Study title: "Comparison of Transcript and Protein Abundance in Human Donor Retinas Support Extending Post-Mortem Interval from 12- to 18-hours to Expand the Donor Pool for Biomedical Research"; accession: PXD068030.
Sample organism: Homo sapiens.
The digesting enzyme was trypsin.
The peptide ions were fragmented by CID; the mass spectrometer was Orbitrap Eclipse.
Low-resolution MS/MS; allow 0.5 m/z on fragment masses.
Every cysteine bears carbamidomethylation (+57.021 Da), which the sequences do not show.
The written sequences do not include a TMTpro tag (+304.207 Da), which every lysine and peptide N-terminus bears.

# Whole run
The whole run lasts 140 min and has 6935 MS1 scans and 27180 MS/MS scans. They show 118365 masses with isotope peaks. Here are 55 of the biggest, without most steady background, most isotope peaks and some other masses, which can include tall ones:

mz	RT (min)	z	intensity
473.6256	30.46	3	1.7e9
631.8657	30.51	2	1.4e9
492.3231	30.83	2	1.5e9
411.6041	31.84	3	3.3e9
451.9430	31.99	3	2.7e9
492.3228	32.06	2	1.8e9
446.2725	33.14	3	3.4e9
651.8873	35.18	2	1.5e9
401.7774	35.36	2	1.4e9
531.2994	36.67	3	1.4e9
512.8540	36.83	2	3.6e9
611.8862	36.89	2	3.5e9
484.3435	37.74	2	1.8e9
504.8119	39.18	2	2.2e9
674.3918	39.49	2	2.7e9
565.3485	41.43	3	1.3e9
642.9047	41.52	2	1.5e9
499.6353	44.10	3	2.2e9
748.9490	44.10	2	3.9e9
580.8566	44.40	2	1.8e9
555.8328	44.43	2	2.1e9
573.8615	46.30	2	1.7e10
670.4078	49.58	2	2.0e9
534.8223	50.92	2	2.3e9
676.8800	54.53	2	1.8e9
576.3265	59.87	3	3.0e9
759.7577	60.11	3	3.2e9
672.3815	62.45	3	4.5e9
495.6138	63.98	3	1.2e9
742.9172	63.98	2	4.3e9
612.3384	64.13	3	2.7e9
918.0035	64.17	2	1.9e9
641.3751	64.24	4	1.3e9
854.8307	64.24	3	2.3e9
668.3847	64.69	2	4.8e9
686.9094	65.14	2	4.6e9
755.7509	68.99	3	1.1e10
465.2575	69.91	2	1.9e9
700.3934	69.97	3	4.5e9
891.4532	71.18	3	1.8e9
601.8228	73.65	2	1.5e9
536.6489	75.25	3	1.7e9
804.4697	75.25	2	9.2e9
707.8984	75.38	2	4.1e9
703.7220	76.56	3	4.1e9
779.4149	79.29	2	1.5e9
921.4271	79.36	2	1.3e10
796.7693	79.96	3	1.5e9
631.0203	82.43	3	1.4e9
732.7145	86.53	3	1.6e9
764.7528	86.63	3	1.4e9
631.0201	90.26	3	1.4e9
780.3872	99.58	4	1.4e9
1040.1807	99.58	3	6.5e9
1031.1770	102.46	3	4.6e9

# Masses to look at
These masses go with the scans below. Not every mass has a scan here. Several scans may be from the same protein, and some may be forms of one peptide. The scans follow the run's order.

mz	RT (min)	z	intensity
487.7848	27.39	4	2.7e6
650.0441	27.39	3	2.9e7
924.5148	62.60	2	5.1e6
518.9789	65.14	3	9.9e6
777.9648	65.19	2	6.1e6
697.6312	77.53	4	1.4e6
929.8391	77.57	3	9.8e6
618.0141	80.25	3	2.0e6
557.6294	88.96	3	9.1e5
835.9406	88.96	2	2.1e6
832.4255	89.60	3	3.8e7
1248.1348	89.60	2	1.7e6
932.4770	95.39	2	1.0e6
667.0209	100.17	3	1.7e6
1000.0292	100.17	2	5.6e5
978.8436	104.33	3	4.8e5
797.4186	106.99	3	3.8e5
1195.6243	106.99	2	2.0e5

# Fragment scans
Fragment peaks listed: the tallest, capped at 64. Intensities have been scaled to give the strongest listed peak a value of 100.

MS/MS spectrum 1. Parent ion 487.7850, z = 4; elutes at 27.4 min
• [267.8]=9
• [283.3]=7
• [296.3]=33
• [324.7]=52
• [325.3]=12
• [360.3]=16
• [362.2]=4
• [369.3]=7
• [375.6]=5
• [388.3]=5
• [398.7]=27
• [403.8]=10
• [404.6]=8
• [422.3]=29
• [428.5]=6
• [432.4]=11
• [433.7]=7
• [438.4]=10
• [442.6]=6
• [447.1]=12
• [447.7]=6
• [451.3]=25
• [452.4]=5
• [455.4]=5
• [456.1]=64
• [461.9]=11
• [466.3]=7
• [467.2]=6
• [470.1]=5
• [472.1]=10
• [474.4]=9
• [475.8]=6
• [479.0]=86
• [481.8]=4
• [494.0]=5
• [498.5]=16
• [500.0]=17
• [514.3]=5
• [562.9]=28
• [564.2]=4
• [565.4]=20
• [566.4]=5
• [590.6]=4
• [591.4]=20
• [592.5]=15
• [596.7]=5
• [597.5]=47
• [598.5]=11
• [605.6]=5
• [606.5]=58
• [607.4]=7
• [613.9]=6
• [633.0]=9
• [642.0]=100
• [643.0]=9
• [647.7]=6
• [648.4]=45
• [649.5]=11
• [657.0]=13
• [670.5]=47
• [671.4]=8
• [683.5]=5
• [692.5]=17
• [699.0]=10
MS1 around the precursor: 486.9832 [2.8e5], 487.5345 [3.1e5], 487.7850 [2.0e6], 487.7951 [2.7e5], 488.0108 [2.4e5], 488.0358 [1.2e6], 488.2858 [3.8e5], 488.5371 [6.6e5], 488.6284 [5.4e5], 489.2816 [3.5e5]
Peptide call: KEEESAGGTK
Confidence: 99%
Fragment matches:
  451.3 y1
  498.5 b3++
  562.9 b4++
  642.0 b6++
  670.5 b7++
  699.0 b8++
  591.4 y3-H2O
  597.5 b5-H2O++ or y9-H2O++
  606.5 y9++ or b5++
  452.4 y1 isotope

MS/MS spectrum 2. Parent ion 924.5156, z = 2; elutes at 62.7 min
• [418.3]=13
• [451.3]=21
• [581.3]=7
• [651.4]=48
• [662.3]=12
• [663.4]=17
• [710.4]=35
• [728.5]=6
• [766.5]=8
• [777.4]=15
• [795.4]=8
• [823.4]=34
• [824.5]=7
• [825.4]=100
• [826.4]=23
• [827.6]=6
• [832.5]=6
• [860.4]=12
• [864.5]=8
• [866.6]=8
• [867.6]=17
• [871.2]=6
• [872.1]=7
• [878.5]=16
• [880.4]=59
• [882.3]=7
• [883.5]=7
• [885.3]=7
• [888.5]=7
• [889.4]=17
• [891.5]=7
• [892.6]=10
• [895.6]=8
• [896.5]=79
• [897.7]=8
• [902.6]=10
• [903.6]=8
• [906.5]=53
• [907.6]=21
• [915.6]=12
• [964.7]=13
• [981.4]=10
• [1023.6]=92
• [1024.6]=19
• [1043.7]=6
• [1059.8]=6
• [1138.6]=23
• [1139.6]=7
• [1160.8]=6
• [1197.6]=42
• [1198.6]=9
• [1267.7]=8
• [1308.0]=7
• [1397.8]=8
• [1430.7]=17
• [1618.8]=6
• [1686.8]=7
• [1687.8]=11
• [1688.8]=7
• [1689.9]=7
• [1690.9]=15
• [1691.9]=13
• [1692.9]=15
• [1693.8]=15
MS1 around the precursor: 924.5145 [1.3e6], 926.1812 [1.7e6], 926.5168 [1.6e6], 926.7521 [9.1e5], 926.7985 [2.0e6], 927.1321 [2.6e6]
Peptide call: LYEN(deam)GVTDSLK
Confidence: 99%
Fragment matches:
  451.3 y1
  651.4 y3
  766.5 y4
  867.6 y5
  1023.6 y7
  1138.6 y8
  1430.7 y10
  418.3 b1
  581.3 b2
  710.4 b3
  825.4 b4
  981.4 b6
  1197.6 b8
  1397.8 b10
  864.5 b5-H2O
  915.6 p-H2O++
  826.4 b4 isotope
  1024.6 y7 isotope
  1139.6 y8 isotope
  1198.6 b8 isotope

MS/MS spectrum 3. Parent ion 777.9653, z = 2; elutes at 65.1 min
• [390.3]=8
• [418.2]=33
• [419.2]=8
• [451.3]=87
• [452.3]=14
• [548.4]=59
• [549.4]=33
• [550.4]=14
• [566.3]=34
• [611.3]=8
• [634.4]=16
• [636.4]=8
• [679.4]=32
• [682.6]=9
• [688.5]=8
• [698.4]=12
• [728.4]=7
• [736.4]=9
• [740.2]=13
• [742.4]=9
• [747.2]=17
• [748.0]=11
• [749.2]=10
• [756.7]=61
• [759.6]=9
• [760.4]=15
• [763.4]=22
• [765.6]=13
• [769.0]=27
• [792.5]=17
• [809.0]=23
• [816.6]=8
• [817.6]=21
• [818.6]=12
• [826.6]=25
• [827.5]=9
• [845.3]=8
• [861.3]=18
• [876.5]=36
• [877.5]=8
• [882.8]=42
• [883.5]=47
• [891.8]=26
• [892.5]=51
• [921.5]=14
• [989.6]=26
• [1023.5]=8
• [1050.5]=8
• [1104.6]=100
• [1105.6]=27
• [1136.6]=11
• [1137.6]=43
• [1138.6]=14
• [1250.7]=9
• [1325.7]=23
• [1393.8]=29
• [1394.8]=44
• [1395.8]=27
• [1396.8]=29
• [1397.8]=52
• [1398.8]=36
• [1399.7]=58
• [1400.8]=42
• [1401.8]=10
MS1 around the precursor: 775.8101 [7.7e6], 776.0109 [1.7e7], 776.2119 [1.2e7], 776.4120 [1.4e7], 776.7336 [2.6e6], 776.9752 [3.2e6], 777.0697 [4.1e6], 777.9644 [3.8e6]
Peptide call: LSEELLDK
Confidence: 99%
Fragment matches:
  451.3 y1
  566.3 y2
  679.4 y3
  792.5 y4
  921.5 y5
  1050.5 y6
  1137.6 y7
  418.2 b1
  634.4 b3
  763.4 b4
  876.5 b5
  989.6 b6
  1104.6 b7
  548.4 y2-H2O
  390.3 a1
  769.0 p-H2O++
  419.2 b1 isotope
  452.3 y1 isotope
  877.5 b5 isotope
  1105.6 b7 isotope
  1138.6 y7 isotope

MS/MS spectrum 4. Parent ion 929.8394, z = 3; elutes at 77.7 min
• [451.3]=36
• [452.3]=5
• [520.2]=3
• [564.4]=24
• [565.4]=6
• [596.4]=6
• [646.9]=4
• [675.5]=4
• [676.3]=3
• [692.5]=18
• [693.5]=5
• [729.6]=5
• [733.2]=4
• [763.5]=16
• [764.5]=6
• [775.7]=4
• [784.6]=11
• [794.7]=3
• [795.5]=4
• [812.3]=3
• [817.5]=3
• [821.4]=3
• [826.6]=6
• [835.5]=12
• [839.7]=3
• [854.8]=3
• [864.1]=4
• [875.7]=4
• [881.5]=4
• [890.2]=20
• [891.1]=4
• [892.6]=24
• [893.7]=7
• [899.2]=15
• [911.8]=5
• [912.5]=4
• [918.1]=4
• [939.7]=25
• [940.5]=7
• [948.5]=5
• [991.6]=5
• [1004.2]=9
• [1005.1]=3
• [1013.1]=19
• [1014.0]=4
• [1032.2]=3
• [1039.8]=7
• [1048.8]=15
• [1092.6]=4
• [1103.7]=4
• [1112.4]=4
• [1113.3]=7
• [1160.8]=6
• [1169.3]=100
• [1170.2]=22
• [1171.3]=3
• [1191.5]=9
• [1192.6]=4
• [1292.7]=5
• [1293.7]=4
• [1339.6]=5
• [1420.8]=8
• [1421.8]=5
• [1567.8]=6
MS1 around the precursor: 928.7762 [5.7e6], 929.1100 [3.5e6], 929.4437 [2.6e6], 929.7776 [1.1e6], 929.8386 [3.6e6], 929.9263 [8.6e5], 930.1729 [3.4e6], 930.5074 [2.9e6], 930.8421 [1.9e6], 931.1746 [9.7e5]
Peptide call: LEESSNNLTQFQTVEAQLK
Confidence: 99%
Fragment matches:
  451.3 y1
  564.4 y2
  692.5 y3
  763.5 y4
  892.6 y5
  991.6 y6
  1092.6 y7
  912.5 y13++
  1191.5 b8
  1292.7 b9
  646.9 b9++
  1420.8 b10
  1567.8 b11
  784.6 b11++
  899.2 b13++
  948.5 b14++
  1048.8 b16++
  1169.3 b18++
  890.2 b13-H2O++
  939.7 b14-H2O++
  1004.2 b15-H2O++ or y15-H2O++
  1013.1 b15++ or y15++
  452.3 y1 isotope
  565.4 y2 isotope
  693.5 y3 isotope
  764.5 y4 isotope
  893.7 y5 isotope
  1192.6 b8 isotope
  1293.7 b9 isotope
  1421.8 b10 isotope

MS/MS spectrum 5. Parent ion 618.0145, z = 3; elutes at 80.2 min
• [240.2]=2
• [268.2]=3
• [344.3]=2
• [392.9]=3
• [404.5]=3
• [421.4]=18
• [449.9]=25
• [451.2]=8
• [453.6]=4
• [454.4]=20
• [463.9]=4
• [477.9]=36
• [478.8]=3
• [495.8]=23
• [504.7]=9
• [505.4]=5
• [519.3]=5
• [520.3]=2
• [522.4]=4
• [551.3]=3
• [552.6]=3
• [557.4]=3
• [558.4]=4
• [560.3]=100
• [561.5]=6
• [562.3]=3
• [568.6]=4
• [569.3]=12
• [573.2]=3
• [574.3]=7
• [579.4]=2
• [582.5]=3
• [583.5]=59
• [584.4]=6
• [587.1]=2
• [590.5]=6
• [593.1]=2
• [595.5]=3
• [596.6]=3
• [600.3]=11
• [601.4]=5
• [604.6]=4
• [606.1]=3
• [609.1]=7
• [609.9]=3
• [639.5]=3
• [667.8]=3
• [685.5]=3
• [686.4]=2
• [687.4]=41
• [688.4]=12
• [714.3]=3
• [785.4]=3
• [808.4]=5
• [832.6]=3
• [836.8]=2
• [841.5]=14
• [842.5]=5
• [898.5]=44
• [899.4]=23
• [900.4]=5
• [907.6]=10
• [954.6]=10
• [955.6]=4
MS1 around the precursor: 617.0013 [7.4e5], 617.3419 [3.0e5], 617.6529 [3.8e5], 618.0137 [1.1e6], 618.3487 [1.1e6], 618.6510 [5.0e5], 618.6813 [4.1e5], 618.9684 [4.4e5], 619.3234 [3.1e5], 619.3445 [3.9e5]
Peptide call: TPALPGLPEDPWVR
Confidence: 90%
Fragment matches:
  557.4 y4
  898.5 y7
  449.9 y7++
  583.5 y10++
  687.4 b4
  841.5 b6
  421.4 b6++
  954.6 b7
  477.9 b7++
  688.4 b4 isotope
  842.5 b6 isotope
  899.4 y7 isotope
  955.6 b7 isotope

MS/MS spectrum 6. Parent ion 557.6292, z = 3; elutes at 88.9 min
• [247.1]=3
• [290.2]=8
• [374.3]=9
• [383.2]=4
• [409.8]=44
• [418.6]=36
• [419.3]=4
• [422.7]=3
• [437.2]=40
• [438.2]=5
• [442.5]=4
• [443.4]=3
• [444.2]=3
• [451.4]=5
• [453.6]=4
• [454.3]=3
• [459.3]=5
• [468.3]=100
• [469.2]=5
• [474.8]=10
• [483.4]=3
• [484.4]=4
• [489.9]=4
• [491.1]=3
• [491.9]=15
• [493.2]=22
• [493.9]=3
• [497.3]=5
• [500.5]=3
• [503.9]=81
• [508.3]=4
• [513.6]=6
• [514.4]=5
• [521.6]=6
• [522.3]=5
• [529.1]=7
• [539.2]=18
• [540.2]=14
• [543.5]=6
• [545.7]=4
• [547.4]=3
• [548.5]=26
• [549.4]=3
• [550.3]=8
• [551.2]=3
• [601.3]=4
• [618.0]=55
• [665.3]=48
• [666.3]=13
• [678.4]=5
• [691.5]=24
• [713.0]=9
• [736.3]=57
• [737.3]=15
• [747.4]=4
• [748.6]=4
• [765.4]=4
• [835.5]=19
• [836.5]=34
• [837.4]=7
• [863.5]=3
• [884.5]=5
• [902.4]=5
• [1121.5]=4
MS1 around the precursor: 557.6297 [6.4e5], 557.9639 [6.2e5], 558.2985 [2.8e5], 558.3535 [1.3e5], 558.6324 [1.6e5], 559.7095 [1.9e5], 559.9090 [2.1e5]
Peptide call: LEMSAVADIFDR
Confidence: 99%
Fragment matches:
  290.2 y2
  437.2 y3
  550.3 y4
  665.3 y5
  736.3 y6
  835.5 y7
  418.6 y7++
  497.3 y9++
  547.4 b2
  678.4 b3
  765.4 b4
  836.5 b5
  468.3 b6++
  503.9 b7++
  1121.5 b8
  618.0 b9++
  691.5 b10++
  747.4 b4-H2O
  459.3 b6-H2O++
  438.2 y3 isotope
  551.2 y4 isotope
  666.3 y5 isotope
  737.3 y6 isotope
  837.4 b5 isotope

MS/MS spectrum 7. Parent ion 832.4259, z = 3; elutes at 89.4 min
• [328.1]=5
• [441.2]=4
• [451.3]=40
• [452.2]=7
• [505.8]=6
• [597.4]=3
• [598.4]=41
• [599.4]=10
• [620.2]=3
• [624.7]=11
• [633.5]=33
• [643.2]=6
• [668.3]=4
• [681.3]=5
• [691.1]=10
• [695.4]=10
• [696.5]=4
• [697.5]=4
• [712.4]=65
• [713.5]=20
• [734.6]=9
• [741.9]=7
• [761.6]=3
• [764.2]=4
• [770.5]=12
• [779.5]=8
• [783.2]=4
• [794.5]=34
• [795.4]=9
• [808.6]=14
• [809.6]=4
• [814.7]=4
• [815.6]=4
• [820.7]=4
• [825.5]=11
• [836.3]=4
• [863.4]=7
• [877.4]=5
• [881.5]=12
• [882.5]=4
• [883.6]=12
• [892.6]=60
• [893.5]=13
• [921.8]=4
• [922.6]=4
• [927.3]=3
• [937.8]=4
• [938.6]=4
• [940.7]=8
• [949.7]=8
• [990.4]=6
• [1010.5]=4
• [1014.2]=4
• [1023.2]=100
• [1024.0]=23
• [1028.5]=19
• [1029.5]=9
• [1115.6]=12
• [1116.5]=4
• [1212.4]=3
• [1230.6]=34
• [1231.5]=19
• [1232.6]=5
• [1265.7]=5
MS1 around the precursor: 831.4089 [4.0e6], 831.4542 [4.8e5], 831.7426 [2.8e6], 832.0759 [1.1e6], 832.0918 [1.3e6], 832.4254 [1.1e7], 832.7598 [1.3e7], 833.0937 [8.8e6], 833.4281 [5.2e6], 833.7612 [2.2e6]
Peptide call: TCDISFSDPDDLLNFK
Confidence: 99%
Fragment matches:
  451.3 y1
  598.4 y2
  712.4 y3
  825.5 y4
  1265.7 y8
  633.5 y8++
  691.1 y9++
  734.6 y10++
  681.3 b3
  794.5 b4
  881.5 b5
  1028.5 b6
  1115.6 b7
  1230.6 b8
  779.5 b11++
  892.6 b13++
  949.7 b14++
  1023.2 b15++
  695.4 y3-NH3
  863.4 b5-H2O
  1010.5 b6-H2O
  770.5 b11-H2O++
  883.6 b13-H2O++
  452.2 y1 isotope
  599.4 y2 isotope
  696.5 y3-NH3 isotope
  713.5 y3 isotope
  795.4 b4 isotope
  882.5 b5 isotope
  1029.5 b6 isotope
  1116.5 b7 isotope
  1231.5 b8 isotope

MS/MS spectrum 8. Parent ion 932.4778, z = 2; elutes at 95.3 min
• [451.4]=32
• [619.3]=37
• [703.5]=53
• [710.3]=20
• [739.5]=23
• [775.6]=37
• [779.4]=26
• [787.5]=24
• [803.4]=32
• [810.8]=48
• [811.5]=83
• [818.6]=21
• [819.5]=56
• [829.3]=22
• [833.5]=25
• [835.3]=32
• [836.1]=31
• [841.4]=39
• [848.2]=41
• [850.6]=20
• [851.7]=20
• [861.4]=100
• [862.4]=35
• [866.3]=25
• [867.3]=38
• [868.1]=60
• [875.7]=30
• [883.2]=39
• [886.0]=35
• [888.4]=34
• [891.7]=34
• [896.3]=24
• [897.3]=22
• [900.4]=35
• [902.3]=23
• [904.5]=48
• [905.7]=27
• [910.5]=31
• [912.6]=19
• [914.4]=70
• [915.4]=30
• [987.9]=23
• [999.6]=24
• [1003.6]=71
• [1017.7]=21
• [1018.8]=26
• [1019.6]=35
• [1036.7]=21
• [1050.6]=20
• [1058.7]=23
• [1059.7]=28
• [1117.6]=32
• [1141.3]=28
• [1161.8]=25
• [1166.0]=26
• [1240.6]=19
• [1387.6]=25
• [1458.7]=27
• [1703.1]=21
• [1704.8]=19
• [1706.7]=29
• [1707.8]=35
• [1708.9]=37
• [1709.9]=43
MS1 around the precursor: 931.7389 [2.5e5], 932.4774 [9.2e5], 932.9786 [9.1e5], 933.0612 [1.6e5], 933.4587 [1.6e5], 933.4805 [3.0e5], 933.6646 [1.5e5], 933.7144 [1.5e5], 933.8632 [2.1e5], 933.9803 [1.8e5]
Peptide call: TAFYTDLEEALMR
Confidence: 90%
Fragment matches:
  619.3 y5
  861.4 y7
  1240.6 y10
  1387.6 y11
  1458.7 y12
  787.5 b4
  888.4 b5
  1003.6 b6
  862.4 y7 isotope

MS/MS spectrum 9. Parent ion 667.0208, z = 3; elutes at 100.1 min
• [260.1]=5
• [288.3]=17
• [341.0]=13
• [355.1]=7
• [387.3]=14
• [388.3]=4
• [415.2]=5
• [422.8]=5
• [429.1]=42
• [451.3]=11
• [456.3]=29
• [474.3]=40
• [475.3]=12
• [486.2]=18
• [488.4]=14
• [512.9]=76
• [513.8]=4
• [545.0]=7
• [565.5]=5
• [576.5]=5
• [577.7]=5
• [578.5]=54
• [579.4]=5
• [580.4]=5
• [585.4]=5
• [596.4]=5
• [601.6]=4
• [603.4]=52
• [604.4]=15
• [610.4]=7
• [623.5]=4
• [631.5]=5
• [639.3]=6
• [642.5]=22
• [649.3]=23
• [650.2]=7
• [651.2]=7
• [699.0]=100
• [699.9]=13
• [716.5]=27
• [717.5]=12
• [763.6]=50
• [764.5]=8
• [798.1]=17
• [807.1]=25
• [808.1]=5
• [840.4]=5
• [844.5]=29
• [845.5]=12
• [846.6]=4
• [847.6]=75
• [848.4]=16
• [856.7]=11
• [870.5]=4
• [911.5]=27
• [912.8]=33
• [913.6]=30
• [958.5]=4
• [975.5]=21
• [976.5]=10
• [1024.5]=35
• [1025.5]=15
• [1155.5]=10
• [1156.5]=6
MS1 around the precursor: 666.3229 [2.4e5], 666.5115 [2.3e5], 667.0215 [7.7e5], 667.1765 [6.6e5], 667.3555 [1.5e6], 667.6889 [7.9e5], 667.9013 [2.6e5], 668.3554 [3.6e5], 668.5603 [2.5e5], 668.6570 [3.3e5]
Peptide call: QYEDALMQLESVLR
Confidence: 99%
Fragment matches:
  288.3 y2
  387.3 y3
  474.3 y4
  603.4 y5
  716.5 y6
  844.5 y7
  422.8 y7++
  975.5 y8
  488.4 y8++
  545.0 y9++
  596.4 b2
  840.4 b4
  911.5 b5
  1024.5 b6
  512.9 b6++
  1155.5 b7
  578.5 b7++
  642.5 b8++
  699.0 b9++
  763.6 b10++
  807.1 b11++
  856.7 b12++
  912.8 b13++
  585.4 y5-H2O
  798.1 b11-H2O++
  847.6 b12-H2O++
  456.3 y4-H2O or b5++
  388.3 y3 isotope
  475.3 y4 isotope
  604.4 y5 isotope
  717.5 y6 isotope
  845.5 y7 isotope
  976.5 y8 isotope
  1025.5 b6 isotope
  1156.5 b7 isotope

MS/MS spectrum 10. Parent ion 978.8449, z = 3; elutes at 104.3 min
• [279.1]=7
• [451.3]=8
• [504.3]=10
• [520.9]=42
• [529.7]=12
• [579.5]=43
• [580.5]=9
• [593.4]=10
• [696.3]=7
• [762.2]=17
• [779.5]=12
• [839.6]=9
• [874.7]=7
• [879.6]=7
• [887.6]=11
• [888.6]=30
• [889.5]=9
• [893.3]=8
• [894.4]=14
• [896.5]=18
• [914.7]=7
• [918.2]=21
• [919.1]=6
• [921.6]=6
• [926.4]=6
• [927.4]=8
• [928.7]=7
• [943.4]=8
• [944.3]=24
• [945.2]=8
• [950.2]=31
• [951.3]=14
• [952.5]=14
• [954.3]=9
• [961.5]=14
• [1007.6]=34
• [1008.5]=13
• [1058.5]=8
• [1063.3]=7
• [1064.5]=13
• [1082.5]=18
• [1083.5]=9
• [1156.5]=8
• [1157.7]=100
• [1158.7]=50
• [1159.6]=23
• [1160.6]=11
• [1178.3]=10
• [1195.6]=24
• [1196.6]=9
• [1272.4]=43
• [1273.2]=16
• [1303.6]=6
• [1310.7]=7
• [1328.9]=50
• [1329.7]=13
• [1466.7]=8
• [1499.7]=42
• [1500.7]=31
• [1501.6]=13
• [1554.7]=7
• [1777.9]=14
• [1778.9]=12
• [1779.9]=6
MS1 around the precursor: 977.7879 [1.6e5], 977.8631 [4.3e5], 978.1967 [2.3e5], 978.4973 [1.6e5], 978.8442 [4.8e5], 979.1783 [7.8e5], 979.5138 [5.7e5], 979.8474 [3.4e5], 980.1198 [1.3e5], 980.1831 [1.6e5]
Peptide call: AQPVEATGVPVDPSTVWYQNVLPY
Confidence: 90%
Fragment matches:
  279.1 y2
  896.5 y7
  1082.5 y8
  1466.7 y12
  1777.9 y15
  504.3 b2
  1058.5 b8
  1157.7 b9
  579.5 b9++
  927.4 b16++
  1272.4 b21++
  1328.9 b22++
  879.6 y7-NH3
  1064.5 y8-H2O
  918.2 b16-H2O++
  1156.5 b19-H2O++
  1083.5 y8 isotope
  1158.7 b9 isotope
  1778.9 y15 isotope

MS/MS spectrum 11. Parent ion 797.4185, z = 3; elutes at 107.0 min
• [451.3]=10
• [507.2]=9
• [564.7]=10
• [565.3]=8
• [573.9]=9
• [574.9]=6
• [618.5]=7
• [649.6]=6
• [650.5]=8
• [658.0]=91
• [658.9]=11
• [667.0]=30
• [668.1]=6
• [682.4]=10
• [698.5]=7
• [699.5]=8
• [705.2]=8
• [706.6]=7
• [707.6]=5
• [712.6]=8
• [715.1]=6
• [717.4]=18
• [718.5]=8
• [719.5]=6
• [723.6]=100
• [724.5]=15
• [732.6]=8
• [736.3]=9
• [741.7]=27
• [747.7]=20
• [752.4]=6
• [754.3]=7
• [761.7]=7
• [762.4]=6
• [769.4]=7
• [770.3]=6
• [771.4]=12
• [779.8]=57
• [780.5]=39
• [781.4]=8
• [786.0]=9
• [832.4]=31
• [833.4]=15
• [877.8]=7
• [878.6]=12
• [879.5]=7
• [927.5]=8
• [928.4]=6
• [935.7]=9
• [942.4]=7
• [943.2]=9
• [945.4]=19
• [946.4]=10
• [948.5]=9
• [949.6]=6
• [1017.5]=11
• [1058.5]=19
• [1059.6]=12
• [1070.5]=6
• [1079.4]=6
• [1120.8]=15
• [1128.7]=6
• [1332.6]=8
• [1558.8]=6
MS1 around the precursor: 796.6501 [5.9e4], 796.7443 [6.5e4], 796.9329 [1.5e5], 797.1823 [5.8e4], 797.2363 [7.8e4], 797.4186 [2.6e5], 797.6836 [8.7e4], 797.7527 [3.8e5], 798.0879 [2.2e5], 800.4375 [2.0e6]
Peptide call: SILTDNPTWIIDPIDGTTN
Confidence: 90%
Fragment matches:
  507.2 y5
  717.4 y7
  832.4 y8
  945.4 y9
  1058.5 y10
  618.5 b3
  948.5 b6
  573.9 b8++
  1332.6 b9
  667.0 b9++
  723.6 b10++
  1558.8 b11
  779.8 b11++
  1079.4 b17++
  699.5 y7-H2O
  1128.7 b8-H2O
  658.0 b9-H2O++
  1120.8 b18-H2O++
  1017.5 a7
  718.5 y7 isotope
  833.4 y8 isotope
  946.4 y9 isotope
  949.6 b6 isotope
  1059.6 y10 isotope

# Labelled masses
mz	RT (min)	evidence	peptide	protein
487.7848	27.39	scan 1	KEEESAGGTK	UBE2M
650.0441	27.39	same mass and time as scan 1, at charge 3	KEEESAGGTK	UBE2M
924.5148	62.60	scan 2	LYEN(deam)GVTDSLK	CYP20A1
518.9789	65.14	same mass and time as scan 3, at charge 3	LSEELLDK	CYP20A1
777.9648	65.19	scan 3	LSEELLDK	CYP20A1
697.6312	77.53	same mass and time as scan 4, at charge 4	LEESSNNLTQFQTVEAQLK	DST
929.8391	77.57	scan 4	LEESSNNLTQFQTVEAQLK	DST
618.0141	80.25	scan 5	TPALPGLPEDPWVR	PLXNB1
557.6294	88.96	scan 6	LEMSAVADIFDR	DST
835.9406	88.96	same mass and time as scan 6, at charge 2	LEMSAVADIFDR	DST
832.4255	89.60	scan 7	TCDISFSDPDDLLNFK	UBE2M
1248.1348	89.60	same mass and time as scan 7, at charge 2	TCDISFSDPDDLLNFK	UBE2M
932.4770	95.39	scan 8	TAFYTDLEEALMR	TIGD4
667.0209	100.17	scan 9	QYEDALMQLESVLR	CYP20A1
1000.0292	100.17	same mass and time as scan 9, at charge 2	QYEDALMQLESVLR	CYP20A1
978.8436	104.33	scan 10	AQPVEATGVPVDPSTVWYQNVLPY	TIGD4
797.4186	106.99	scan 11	SILTDNPTWIIDPIDGTTN	IMPA1
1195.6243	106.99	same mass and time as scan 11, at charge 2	SILTDNPTWIIDPIDGTTN	IMPA1

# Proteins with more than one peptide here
- Scans 1 and 7: 2 peptides of NEDD8-conjugating enzyme Ubc12 (UBE2M, P61081). These scans cover residues 12-21 and 46-61 of its 183 residues.
- Scans 2, 3 and 9: 3 peptides of Cytochrome P450 20A1 (CYP20A1, Q6UW02). These scans cover residues 126-136, 145-152 and 223-236 of its 462 residues.
- Scans 4 and 6: 2 peptides of Dystonin (DST, Q03001). These scans cover residues 4620-4638 and 7236-7247 of its 7570 residues.
- Scans 8 and 10: 2 peptides of Tigger transposable element-derived protein 4 (TIGD4, Q8IY51). These scans cover residues 81-93 and 146-169 of its 512 residues.